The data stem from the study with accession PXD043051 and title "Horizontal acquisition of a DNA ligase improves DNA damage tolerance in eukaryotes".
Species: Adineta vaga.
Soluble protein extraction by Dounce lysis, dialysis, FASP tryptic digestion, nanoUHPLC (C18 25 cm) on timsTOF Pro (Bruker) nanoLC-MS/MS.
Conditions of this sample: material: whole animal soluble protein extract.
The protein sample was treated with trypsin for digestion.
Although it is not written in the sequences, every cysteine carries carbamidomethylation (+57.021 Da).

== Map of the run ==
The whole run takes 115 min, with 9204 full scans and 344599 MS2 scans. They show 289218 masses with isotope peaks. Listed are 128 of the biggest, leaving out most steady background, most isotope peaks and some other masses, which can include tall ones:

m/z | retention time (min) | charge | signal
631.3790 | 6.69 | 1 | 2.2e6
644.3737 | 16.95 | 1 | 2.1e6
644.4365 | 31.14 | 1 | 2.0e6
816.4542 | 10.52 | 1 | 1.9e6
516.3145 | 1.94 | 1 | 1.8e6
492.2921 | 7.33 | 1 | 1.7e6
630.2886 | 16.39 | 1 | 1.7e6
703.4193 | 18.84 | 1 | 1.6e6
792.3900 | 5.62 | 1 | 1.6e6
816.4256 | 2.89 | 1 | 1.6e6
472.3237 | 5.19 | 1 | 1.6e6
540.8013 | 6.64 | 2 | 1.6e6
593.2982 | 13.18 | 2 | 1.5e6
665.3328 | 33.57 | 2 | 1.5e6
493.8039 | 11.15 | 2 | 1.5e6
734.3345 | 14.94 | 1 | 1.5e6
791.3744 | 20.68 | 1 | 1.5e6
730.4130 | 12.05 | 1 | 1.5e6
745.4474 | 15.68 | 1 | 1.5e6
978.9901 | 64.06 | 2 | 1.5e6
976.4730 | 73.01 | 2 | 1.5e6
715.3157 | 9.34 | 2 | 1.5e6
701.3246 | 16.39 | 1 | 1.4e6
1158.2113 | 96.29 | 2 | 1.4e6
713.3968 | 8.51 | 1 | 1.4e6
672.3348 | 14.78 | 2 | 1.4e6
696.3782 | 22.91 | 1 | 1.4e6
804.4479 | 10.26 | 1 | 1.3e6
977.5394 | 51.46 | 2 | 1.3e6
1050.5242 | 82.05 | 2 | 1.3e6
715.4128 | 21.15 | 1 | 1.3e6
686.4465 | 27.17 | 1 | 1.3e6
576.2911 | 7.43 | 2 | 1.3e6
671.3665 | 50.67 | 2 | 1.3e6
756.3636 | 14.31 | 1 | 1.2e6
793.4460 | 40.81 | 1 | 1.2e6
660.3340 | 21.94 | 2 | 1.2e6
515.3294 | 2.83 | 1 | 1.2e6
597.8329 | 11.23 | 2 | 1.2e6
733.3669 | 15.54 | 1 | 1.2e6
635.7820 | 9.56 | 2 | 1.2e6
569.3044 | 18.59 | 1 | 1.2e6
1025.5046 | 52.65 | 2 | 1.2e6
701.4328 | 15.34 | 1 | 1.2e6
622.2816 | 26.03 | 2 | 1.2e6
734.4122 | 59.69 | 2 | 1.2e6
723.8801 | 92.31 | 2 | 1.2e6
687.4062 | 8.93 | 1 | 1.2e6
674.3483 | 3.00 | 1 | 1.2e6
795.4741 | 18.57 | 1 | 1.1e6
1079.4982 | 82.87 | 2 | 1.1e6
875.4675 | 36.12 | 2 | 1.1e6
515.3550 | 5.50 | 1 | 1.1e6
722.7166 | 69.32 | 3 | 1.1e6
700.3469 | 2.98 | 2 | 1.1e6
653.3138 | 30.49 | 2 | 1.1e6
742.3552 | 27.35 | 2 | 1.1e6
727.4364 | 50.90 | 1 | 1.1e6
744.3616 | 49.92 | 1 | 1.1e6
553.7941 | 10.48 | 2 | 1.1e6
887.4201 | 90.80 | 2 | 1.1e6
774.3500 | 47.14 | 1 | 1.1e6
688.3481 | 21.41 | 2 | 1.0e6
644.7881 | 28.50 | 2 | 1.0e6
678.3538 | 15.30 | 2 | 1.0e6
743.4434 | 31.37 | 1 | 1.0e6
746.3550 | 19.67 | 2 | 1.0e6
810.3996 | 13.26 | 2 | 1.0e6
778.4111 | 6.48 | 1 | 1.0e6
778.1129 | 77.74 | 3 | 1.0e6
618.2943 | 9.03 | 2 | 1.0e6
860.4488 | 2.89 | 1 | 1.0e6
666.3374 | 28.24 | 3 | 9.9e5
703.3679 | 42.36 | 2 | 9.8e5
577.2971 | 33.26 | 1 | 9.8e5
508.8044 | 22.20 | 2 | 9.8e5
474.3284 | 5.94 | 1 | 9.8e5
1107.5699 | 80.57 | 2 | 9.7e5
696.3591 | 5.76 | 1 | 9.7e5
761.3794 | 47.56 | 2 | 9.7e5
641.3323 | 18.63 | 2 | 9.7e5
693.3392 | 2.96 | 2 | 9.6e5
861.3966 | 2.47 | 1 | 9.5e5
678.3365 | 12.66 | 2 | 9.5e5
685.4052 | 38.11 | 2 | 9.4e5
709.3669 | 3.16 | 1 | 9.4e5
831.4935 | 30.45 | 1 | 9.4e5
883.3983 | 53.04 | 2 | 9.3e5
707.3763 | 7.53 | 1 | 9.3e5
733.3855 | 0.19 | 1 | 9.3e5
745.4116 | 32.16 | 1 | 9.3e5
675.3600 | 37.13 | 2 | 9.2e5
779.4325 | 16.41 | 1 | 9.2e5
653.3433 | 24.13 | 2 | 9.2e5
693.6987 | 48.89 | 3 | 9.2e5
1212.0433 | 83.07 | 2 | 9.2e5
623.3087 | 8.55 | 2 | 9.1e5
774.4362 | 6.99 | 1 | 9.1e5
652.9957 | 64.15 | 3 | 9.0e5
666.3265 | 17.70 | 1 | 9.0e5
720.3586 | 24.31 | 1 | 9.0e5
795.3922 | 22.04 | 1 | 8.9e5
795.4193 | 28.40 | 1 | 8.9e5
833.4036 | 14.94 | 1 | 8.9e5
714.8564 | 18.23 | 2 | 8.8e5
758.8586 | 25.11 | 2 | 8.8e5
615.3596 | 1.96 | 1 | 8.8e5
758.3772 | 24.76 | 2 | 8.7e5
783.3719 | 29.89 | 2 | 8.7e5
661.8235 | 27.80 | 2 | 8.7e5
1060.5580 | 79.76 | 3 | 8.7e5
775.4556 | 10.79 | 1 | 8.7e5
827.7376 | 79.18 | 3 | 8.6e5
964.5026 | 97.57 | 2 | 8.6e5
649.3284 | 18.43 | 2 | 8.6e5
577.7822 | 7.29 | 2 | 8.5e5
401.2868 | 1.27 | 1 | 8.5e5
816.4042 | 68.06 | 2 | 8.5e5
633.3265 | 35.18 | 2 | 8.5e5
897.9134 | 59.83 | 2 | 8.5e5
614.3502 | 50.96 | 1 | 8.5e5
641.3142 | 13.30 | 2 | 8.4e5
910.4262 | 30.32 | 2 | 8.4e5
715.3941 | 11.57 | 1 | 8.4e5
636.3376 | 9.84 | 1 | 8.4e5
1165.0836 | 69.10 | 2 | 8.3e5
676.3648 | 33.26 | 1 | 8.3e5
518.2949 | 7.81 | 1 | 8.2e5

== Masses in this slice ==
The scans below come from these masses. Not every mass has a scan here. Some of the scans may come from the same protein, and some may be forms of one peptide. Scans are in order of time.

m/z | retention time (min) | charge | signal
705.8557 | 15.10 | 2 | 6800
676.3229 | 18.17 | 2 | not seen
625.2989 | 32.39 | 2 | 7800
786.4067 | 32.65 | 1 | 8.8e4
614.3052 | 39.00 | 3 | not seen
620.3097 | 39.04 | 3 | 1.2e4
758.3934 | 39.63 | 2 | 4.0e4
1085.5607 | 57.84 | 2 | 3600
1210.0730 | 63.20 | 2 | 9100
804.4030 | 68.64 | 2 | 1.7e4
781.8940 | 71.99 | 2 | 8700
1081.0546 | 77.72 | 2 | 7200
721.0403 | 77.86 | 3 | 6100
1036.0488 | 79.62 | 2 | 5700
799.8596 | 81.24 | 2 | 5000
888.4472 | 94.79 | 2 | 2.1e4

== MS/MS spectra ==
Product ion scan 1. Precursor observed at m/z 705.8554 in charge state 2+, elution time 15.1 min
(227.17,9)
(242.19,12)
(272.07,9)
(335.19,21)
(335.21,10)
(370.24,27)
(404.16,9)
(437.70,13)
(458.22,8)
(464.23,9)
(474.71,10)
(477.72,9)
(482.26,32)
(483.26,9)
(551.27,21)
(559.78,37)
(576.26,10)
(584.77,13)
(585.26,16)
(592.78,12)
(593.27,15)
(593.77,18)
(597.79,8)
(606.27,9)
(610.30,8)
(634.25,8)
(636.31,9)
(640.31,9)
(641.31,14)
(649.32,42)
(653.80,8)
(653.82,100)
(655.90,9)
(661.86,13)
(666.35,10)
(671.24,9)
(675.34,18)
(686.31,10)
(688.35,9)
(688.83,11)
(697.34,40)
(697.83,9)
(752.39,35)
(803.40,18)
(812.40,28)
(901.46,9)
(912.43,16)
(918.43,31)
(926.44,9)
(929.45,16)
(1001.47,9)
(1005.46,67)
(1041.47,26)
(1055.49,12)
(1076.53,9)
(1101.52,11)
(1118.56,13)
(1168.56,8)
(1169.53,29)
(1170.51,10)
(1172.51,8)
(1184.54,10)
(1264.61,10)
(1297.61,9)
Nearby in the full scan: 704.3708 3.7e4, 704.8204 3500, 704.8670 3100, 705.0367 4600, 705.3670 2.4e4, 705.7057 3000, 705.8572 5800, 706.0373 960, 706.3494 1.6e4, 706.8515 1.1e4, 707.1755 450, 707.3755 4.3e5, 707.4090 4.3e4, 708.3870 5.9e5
Assignment: LKQECGNVFTSK
Probability correct: 99%
Fragment ions: 649.32 is y11(2+) | 697.34 is p-NH3(2+) | 752.39 is y7 | 482.26 is y4 | 1169.53 is y10 | 370.24 is b3 | 1041.47 is y9 | 335.19 is y3 | 585.26 is y10(2+) | 929.45 is b8 | 912.43 is y8 | 641.31 is b5-H2O | 242.19 is b2 | 576.26 is y10-H2O(2+) | 1264.61 is b11 | 1076.53 is b9 | 901.46 is a8 | 1297.61 is y11 | 640.31 is y11-H2O(2+)

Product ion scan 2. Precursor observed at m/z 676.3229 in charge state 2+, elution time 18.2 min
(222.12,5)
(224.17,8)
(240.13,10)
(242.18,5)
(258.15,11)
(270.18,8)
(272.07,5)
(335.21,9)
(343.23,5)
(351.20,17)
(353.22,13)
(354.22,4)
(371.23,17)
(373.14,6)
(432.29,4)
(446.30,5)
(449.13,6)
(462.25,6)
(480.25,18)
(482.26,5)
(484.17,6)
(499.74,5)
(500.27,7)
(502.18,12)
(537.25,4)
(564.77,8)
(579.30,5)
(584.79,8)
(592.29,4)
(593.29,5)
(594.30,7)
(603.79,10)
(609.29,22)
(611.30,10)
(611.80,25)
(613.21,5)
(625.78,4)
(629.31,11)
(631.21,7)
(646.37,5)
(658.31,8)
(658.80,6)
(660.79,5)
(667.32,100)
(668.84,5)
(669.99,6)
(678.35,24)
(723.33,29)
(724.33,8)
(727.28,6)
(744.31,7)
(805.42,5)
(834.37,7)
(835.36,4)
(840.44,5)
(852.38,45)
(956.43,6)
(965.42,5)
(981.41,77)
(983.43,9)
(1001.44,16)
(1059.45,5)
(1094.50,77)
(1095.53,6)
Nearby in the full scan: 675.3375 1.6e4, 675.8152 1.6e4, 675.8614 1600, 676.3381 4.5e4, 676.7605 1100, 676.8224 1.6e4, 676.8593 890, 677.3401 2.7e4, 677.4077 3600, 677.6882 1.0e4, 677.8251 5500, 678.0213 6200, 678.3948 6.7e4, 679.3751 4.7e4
Assignment: EKLEENEEFGK
Probability correct: 99%
Fragment ions: 667.32 is p-H2O(2+) | 1094.50 is y9 | 981.41 is y8 | 852.38 is y7 | 723.33 is y6 | 611.80 is y10(2+) | 609.29 is y5 | 480.25 is y4 | 371.23 is b3 | 351.20 is y3 | 1001.44 is b8 | 353.22 is b3-H2O | 502.18 is int. EENE | 629.31 is b5 | 258.15 is b2 | 611.30 is b5-H2O | 240.13 is b2-H2O | 983.43 is b8-H2O | 500.27 is b4 | 834.37 is y7-H2O | 373.14 is int. EEN | 482.26 is b4-H2O | 343.23 is a3 | 242.18 is int. KL | 835.36 is y7-NH3

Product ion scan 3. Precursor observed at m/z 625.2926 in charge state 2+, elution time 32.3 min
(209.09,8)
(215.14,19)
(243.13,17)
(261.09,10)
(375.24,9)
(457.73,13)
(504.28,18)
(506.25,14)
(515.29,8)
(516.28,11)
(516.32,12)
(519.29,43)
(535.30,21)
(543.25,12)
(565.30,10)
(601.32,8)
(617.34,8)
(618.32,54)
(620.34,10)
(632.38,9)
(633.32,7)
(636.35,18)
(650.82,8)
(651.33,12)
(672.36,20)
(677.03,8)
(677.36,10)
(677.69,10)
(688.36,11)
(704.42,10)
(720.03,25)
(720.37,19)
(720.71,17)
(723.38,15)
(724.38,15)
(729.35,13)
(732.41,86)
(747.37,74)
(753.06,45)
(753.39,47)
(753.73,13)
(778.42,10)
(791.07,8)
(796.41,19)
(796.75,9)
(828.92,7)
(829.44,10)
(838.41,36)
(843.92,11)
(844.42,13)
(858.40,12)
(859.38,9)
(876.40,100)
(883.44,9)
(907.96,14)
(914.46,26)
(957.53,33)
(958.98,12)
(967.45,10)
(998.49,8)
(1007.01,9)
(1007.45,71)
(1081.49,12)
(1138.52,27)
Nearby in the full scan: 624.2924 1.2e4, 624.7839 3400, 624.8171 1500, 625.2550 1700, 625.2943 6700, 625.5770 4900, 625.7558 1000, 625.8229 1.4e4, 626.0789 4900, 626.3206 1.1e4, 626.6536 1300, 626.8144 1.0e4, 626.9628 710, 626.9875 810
Assignment: ELMEENESLR
Probability correct: 99%
Fragment ions: 876.40 is y7 | 747.37 is y6 | 1007.45 is y8 | 618.32 is y5 | 215.14 is a2 | 504.28 is y4 | 243.13 is b2 | 729.35 is y6-H2O | 858.40 is y7-H2O | 859.38 is y7-NH3 | 375.24 is y3
Looks chimeric with: HRPDLIPQFK, 2+, precursor 625.85. Ions: 506.25 is b4 | 519.29 is y4 | 732.41 is b6 | 957.53 is b8

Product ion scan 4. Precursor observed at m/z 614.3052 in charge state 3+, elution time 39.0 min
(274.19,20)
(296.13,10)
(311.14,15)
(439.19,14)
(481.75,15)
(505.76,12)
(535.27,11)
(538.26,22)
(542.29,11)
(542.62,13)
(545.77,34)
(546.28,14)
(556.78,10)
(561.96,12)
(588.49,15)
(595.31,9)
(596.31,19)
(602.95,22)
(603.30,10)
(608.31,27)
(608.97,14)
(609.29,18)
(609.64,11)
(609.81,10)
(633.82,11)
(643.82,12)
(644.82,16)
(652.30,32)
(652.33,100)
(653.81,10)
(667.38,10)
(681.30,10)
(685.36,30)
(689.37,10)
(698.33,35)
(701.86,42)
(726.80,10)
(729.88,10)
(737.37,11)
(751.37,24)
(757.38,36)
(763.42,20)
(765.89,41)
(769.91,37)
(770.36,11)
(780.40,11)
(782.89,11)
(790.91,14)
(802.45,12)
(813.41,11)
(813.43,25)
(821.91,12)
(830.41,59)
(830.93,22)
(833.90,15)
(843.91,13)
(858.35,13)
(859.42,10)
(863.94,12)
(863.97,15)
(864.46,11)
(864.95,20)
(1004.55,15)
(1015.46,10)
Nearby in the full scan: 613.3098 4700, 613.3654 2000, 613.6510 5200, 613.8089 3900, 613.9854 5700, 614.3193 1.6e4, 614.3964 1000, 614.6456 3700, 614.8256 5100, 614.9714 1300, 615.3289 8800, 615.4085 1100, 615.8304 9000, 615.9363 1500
Assignment: no confident match

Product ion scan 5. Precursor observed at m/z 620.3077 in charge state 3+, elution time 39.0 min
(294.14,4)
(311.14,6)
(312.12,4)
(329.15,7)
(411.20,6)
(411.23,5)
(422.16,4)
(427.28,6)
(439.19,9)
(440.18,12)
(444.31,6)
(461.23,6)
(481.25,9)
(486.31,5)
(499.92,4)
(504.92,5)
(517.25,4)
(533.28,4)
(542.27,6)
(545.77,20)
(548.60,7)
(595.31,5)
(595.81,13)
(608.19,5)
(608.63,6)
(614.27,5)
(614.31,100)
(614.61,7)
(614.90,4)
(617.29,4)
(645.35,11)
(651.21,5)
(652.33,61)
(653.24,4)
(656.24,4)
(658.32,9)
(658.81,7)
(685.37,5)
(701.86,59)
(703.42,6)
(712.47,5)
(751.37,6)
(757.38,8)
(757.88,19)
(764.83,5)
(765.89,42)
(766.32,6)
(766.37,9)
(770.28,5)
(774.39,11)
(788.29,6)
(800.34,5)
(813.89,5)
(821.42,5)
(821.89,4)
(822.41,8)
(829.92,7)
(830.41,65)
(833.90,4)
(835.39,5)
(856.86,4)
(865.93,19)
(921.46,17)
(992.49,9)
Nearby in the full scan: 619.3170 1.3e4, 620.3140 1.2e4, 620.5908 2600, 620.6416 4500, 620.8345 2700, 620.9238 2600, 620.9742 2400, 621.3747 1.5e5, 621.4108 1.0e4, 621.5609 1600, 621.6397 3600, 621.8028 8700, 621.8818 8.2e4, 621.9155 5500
Assignment: QAEQVNVEQMEELRR
Probability correct: 99%
Fragment ions: 614.31 is p-H2O(3+) | 830.41 is y13(2+) | 652.33 is y10(2+) | 701.86 is y11(2+) | 765.89 is y12(2+) | 545.77 is y8(2+) | 865.93 is y14(2+) | 440.18 is b4-NH3 | 481.25 is y7(2+) | 439.19 is b4-H2O | 757.38 is y12-NH3(2+) | 329.15 is b3 | 751.37 is b7-H2O | 427.28 is y3-NH3 | 444.31 is y3 | 311.14 is b3-H2O | 821.42 is y13-H2O(2+) | 685.37 is y5-NH3 | 595.31 is y9(2+) | 833.90 is b14-H2O(2+) | 821.89 is y13-NH3(2+) | 312.12 is b3-NH3

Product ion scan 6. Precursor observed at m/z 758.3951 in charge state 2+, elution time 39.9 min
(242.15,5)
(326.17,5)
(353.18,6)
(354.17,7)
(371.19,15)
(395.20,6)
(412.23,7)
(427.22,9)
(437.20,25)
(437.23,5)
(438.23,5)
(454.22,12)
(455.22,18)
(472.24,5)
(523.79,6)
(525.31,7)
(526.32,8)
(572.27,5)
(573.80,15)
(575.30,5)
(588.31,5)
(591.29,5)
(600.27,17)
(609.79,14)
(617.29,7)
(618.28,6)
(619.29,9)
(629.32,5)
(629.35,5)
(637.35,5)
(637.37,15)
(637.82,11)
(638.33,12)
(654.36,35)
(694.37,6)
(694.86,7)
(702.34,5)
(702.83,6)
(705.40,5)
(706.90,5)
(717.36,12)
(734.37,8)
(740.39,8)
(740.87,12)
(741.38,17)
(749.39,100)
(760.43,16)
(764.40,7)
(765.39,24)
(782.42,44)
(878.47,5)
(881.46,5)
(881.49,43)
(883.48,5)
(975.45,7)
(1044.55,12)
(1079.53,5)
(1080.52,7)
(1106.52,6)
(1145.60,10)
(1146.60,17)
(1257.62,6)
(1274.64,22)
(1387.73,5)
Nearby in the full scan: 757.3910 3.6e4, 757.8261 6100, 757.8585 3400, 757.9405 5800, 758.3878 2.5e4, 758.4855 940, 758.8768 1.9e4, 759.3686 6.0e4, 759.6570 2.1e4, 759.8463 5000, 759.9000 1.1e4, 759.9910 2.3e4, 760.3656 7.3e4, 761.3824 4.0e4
Assignment: QLETYVQELQHK
Probability correct: 99%
Fragment ions: 749.39 is p-H2O(2+) | 782.42 is y6 | 881.49 is y7 | 654.36 is y5 | 765.39 is y6-NH3 | 1274.64 is y10 | 455.22 is b4-NH3 | 371.19 is b3 | 1044.55 is y8 | 454.22 is b4-H2O | 638.33 is y10(2+) M+1 | 637.82 is y10(2+) | 1145.60 is y9 | 734.37 is b6 | 412.23 is y3 | 617.29 is b5-H2O | 354.17 is b3-NH3 | 694.86 is y11(2+) M+1 | 525.31 is y4 | 764.40 is y6-H2O | 353.18 is b3-H2O | 395.20 is y3-NH3 | 1257.62 is y10-NH3 | 618.28 is b5-NH3 | 694.37 is y11(2+) | 242.15 is b2 | 472.24 is b4 | 1387.73 is y11

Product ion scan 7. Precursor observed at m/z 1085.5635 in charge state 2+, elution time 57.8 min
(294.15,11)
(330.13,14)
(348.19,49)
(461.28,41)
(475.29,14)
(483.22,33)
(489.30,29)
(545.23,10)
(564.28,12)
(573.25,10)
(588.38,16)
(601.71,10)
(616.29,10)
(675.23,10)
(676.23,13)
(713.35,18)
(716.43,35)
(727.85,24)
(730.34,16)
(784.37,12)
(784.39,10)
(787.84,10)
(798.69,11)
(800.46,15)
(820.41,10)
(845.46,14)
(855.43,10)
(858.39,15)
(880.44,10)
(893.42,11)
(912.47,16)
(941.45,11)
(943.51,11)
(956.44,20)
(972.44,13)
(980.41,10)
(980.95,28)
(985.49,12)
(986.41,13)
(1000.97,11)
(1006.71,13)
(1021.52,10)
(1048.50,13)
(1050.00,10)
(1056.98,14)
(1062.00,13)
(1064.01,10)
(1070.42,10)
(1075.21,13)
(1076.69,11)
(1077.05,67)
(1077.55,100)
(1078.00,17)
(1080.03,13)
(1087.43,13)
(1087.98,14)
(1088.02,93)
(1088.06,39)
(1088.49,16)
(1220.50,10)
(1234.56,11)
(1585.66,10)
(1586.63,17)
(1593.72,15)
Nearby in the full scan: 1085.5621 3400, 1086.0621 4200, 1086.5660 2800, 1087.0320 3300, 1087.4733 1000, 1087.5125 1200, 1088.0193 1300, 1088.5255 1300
Assignment: QAQVERDELQQELAAIGSGK
Probability correct: 90%
Fragment ions: 1077.55 is p-NH3(2+) M+1 | 1077.05 is p-NH3(2+) | 348.19 is y4 | 461.28 is y5 | 716.43 is y8 | 727.85 is b12(2+) | 956.44 is b8 | 845.46 is y9 | 1021.52 is y19(2+) | 784.39 is b13(2+) | 855.43 is b15(2+)

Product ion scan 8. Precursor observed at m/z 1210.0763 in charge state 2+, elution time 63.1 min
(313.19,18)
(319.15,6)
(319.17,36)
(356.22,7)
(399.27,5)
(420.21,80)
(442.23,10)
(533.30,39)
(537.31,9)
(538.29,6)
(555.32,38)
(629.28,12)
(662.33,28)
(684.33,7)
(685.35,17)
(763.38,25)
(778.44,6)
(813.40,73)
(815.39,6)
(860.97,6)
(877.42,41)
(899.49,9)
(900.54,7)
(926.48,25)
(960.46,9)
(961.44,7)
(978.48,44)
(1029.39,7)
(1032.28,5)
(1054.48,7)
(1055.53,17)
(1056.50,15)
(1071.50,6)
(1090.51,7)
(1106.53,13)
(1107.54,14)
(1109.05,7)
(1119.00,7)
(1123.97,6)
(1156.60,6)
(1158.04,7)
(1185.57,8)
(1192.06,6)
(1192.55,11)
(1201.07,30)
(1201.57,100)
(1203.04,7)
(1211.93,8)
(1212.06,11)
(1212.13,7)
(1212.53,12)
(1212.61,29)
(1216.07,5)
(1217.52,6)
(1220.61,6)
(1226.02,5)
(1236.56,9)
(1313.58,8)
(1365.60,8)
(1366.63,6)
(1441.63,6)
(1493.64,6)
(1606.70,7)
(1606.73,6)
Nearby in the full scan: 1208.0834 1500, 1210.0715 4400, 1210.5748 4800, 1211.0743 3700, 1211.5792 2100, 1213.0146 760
Assignment: IAQLEEELEEEQTNTELTGDK
Probability correct: 98%
Fragment ions: 1201.57 is p-NH3(2+) | 420.21 is y4 | 813.40 is b7 | 978.48 is y9 | 877.42 is y8 | 533.30 is y5 | 555.32 is b5 | 319.17 is y3 | 1201.07 is p-H2O(2+) | 662.33 is y6 | 763.38 is y7 | 926.48 is b8 | 313.19 is b3 | 1055.53 is b9 | 1107.54 is y10 M+1 | 1106.53 is y10 | 442.23 is int. AQLE | 537.31 is b5-H2O | 960.46 is y9-H2O | 961.44 is y9-NH3 | 1493.64 is y13 | 1606.73 is y14 | 538.29 is b5-NH3

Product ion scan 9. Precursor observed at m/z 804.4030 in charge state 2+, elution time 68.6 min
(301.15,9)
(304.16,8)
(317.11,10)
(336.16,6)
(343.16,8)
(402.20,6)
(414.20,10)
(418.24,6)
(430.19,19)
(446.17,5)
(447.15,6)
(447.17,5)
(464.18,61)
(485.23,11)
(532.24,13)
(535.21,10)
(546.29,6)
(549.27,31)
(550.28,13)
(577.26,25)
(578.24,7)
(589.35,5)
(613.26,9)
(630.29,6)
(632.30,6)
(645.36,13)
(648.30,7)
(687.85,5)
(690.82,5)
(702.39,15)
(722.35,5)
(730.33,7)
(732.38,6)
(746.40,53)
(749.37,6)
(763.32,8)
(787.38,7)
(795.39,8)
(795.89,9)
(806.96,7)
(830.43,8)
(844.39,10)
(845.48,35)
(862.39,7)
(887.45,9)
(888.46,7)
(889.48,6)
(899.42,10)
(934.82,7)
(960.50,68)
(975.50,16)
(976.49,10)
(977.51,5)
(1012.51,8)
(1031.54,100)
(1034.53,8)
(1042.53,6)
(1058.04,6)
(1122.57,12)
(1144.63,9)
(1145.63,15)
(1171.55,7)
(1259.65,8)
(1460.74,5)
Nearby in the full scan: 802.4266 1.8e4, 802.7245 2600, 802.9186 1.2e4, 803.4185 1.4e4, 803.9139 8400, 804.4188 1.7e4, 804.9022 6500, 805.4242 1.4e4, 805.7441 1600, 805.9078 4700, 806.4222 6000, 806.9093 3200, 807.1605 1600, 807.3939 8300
Assignment: FSNDIADVTVELER
Probability correct: 99%
Fragment ions: 1031.54 is y9 | 960.50 is y8 | 464.18 is b4 | 746.40 is y6 | 845.48 is y7 | 549.27 is a5 | 577.26 is b5 | 430.19 is int. SNDI | 645.36 is y5 | 844.39 is b8-H2O | 317.11 is int. SND | 795.89 is p-NH3(2+) | 1144.63 is y10 | 304.16 is y2 | 763.32 is b7 | 343.16 is int. NDI | 795.39 is p-H2O(2+) | 1259.65 is y11 | 862.39 is b8 | 648.30 is b6 | 630.29 is b6-H2O | 546.29 is y4 | 447.15 is b4-NH3 | 722.35 is y13-NH3(2+) | 1460.74 is y13 | 446.17 is b4-H2O

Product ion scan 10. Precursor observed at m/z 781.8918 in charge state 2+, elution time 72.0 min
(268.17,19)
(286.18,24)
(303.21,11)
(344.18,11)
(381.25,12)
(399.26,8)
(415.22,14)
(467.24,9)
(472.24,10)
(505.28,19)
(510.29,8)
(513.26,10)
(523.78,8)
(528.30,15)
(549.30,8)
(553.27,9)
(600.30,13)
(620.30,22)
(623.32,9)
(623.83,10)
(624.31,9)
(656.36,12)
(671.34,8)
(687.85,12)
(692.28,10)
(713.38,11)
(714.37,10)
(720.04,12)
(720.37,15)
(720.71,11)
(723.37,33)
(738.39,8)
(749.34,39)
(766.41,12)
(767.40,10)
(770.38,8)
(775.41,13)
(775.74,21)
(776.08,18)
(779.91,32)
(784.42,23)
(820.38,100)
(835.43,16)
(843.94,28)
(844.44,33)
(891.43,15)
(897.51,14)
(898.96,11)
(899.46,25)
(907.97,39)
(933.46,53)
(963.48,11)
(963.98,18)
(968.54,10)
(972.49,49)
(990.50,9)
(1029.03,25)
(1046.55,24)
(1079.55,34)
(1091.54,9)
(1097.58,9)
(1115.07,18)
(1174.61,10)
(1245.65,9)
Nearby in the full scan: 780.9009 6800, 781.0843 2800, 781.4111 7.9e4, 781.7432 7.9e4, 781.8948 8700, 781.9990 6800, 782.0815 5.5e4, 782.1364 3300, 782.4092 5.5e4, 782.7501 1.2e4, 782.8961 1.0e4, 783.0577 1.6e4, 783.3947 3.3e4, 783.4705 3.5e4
Assignment: TLEQTVQQLMDEK
Probability correct: 90%
Fragment ions: 972.49 is y8-H2O | 891.43 is y7 | 344.18 is b3 | 472.24 is b4 | 1091.54 is y9 | 990.50 is y8

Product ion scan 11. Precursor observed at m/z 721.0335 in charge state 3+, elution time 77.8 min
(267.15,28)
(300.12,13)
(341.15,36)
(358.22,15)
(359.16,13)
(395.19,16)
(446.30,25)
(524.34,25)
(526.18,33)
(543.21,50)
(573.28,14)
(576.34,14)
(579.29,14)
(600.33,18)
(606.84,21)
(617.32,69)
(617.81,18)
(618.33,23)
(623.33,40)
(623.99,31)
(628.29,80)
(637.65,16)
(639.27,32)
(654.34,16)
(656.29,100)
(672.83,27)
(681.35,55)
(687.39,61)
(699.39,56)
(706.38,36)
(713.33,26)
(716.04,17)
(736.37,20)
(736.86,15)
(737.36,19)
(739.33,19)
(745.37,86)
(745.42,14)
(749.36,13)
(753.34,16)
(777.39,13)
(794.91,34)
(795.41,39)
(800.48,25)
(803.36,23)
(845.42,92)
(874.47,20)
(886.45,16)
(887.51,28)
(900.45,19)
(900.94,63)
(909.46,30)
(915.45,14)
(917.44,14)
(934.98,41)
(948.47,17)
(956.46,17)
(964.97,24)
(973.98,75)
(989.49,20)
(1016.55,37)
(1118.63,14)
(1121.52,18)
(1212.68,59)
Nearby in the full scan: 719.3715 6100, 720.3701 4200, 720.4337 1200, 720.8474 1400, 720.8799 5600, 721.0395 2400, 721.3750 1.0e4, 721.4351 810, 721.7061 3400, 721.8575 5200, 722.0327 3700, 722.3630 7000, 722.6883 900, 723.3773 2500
Assignment: TLEQTVQQLMDEKDLVDR
Probability correct: 99%
Fragment ions: 845.42 is y14(2+) | 745.37 is y12(2+) | 973.98 is y16(2+) | 617.32 is y5 | 900.94 is y15-NH3(2+) | 681.35 is y11(2+) | 795.41 is y13(2+) M+1 | 794.91 is y13(2+) | 909.46 is y15(2+) | 672.83 is y11-NH3(2+) | 964.97 is y16-H2O(2+) | 874.47 is y7 | 736.37 is y12-H2O(2+) | 989.49 is y8 | 900.45 is y15-H2O(2+) | 737.36 is y12-NH3(2+) M+1 | 654.34 is b6-H2O | 736.86 is y12-NH3(2+) | 745.42 is y6 | 573.28 is b5 | 359.16 is int. EQT

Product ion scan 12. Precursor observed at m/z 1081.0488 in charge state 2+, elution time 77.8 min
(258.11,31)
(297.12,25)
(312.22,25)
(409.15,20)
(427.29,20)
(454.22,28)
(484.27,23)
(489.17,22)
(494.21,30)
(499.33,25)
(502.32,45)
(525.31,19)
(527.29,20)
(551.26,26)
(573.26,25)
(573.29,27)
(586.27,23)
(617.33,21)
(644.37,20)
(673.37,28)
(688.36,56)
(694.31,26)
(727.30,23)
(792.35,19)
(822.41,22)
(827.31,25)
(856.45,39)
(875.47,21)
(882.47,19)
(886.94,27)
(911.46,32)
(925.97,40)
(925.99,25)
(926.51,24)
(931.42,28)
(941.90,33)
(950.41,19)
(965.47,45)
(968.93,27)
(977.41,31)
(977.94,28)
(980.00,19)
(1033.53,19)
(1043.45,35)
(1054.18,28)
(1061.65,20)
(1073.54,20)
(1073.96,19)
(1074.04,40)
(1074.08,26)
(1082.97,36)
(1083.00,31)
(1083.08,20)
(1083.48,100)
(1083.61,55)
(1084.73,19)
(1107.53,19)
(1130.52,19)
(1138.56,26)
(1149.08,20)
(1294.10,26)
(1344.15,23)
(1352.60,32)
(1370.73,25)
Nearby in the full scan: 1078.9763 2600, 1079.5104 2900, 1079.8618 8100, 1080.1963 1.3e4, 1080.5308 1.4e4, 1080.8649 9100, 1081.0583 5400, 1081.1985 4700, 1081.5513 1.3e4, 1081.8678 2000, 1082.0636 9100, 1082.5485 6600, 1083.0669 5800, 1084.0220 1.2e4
Assignment: TLEQTVQQLMDEKDLVDR
Probability correct: 60%
Alternatives: none of these, 40%
Fragment ions: 965.47 is y16-NH3(2+) | 856.45 is y7-H2O | 911.46 is b8-NH3 | 454.22 is b4-H2O | 573.29 is b5 | 886.94 is b15(2+) | 617.33 is y5

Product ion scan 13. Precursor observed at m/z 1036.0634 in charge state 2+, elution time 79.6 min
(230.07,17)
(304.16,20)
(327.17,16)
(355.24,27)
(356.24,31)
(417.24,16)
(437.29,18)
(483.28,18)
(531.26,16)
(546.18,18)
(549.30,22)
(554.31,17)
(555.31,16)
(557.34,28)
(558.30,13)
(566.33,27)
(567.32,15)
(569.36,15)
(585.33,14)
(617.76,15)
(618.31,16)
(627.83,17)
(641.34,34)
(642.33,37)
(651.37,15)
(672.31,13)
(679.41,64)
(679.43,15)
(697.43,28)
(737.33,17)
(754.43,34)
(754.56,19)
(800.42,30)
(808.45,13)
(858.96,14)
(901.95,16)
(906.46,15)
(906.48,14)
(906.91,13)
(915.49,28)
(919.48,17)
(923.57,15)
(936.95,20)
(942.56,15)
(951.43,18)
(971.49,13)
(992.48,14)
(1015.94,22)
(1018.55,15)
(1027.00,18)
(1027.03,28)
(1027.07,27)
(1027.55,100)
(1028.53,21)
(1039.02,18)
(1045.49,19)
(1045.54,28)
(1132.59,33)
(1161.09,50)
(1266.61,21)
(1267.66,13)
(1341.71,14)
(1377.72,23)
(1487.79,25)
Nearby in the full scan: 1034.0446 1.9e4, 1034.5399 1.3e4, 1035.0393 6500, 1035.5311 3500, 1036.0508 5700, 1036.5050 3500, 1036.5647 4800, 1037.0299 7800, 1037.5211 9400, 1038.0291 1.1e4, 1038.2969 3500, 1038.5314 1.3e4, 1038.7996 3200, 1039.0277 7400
Assignment: QLIQTLELSQYLSHIER
Probability correct: 95%
Fragment ions: 1027.55 is p-NH3(2+) | 679.41 is b6-H2O | 641.34 is y5 | 754.43 is y6 | 1132.59 is y9 | 915.49 is y15(2+) | 697.43 is b6 | 1045.54 is y8 | 355.24 is b3 | 1027.07 is p-H2O(2+) | 566.33 is b5-H2O | 1487.79 is y12 | 1028.53 is y8-NH3 | 304.16 is y2 | 483.28 is b4 | 554.31 is y4 | 417.24 is y3 | 567.32 is b5-NH3 | 906.48 is y15-H2O(2+) | 858.96 is y14(2+) | 808.45 is b7-H2O

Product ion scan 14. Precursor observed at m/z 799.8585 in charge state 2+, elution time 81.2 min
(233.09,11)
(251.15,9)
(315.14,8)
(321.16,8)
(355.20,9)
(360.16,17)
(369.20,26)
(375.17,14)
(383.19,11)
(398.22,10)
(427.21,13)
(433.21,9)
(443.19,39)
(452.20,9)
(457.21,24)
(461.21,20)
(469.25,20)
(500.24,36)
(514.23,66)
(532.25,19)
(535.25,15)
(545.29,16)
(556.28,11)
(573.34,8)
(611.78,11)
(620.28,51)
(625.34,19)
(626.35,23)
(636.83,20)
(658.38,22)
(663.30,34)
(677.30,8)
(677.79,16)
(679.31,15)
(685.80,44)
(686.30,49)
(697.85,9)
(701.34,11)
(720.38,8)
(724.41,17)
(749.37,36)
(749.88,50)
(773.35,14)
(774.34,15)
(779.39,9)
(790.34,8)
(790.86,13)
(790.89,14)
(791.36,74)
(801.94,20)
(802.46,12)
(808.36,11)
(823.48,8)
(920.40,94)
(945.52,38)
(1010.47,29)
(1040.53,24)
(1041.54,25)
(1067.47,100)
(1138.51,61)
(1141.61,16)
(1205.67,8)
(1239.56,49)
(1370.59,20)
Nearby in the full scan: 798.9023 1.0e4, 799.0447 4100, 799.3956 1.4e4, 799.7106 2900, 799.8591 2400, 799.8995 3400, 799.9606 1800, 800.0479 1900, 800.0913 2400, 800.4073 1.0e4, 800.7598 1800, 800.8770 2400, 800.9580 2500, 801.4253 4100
Assignment: no peptide assigned

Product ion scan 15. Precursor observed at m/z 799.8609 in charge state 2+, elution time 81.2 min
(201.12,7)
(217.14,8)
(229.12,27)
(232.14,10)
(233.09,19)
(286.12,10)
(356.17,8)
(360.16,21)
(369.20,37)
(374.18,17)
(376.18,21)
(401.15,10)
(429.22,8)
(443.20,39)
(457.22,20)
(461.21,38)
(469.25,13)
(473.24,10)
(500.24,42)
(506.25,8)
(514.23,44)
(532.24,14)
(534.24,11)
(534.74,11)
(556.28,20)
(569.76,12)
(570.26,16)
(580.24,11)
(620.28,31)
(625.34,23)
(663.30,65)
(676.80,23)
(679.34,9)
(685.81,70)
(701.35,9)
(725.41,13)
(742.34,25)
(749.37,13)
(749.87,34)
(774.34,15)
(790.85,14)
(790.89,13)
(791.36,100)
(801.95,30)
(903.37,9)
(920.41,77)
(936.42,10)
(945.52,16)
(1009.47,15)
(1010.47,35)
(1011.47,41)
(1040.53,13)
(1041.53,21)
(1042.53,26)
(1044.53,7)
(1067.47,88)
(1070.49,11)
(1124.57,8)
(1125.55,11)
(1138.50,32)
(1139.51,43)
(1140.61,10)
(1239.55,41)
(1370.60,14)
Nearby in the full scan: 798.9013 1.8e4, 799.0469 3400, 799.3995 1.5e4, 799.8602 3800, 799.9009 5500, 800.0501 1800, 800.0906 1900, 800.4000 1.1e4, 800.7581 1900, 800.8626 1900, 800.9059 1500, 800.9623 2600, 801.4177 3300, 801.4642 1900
Assignment: no peptide assigned

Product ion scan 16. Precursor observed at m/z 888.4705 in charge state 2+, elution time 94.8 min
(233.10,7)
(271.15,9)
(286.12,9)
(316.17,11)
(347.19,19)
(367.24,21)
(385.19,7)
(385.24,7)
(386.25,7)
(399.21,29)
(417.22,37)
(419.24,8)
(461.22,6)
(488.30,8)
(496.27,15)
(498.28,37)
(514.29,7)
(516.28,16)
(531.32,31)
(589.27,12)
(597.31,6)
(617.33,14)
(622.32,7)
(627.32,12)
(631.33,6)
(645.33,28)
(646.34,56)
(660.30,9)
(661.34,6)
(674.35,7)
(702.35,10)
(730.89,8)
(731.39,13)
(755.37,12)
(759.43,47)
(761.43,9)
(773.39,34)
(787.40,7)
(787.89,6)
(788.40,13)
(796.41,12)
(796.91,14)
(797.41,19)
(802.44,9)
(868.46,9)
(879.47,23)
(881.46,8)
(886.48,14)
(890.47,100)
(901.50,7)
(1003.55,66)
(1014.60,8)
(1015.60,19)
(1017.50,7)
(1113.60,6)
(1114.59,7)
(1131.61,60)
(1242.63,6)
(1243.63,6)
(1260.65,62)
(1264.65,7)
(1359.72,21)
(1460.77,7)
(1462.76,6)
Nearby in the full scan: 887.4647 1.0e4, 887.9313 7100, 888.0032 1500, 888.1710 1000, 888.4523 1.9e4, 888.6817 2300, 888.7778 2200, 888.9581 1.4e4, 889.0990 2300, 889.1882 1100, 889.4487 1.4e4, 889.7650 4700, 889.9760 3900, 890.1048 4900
Assignment: LAMTVEQLMLDLAAEK
Probability correct: 99%
Fragment ions: 890.47 is y8 | 1003.55 is y9 | 1260.65 is y11 | 1131.61 is y10 | 646.34 is y6 | 759.43 is y7 | 498.28 is b5-H2O | 417.22 is b4 | 773.39 is b7 | 531.32 is y5 | 399.21 is b4-H2O | 645.33 is b6 | 879.47 is p-H2O(2+) | 1359.72 is y12 | 797.41 is y14(2+) M+2 | 347.19 is y3 | 516.28 is b5 | 796.91 is y14(2+) M+1 | 617.33 is a6 | 886.48 is b8 | 731.39 is y13(2+) M+1 | 627.32 is b6-H2O | 755.37 is b7-H2O | 796.41 is y14(2+) | 316.17 is b3 | 868.46 is b8-H2O | 730.89 is y13(2+) | 622.32 is y11-NH3(2+) | 1017.50 is b9 | 1114.59 is y10-NH3 | 1460.77 is y13 | 787.40 is y14-H2O(2+) | 514.29 is y5-NH3 | 233.10 is int. MT | 1113.60 is y10-H2O | 1243.63 is y11-NH3 | 787.89 is y14-NH3(2+) | 1242.63 is y11-H2O

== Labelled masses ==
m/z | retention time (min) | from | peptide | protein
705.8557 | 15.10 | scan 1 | LKQECGNVFTSK | Cullin-4 (A0A814E126)
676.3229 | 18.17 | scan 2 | EKLEENEEFGK | Myosin heavy chain (A0A818J675)
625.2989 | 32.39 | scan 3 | ELMEENESLR | Myosin heavy chain (A0A818J675)
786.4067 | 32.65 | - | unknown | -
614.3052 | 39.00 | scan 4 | unknown | -
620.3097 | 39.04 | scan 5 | QAEQVNVEQMEELRR | Myosin heavy chain (A0A818J675)
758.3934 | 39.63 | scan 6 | QLETYVQELQHK | Myosin heavy chain (A0A818J675)
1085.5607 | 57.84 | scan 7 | QAQVERDELQQELAAIGSGK | Myosin heavy chain (A0A818J675)
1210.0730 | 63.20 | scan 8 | IAQLEEELEEEQTNTELTGDK | Myosin heavy chain (A0A818J675)
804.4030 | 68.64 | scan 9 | FSNDIADVTVELER | Myosin heavy chain (A0A818J675)
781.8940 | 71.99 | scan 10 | TLEQTVQQLMDEK | Myosin heavy chain (A0A818J675)
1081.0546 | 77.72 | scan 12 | TLEQTVQQLMDEKDLVDR (uncertain) | Myosin heavy chain (A0A818J675), if the peptide is right
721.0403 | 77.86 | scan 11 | TLEQTVQQLMDEKDLVDR | Myosin heavy chain (A0A818J675)
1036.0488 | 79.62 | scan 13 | QLIQTLELSQYLSHIER | Cullin-4 (A0A814E126)
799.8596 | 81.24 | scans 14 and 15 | unknown | -
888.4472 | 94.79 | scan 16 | LAMTVEQLMLDLAAEK | Myosin heavy chain (A0A818J675)

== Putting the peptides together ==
- Scans 1 and 13: 2 peptides of Cullin-4 (XAT740_LOCUS11289, A0A814E126, Adineta ricciae). These scans cover residues 245-261 and 476-487 of its 757 residues.
- Scans 2, 3, 5, 6, 7, 8, 9, 10, 11 and 16: 10 peptides of Myosin heavy chain (IZO911_LOCUS38356, A0A818J675, Adineta steineri). These scans cover residues 1200-1209, 1313-1324, 1436-1450, 1480-1493, 1739-1756, 1760-1779, 1793-1813, 1817-1832 and 1854-1864 of its 2039 residues. Scan 12 may belong here too.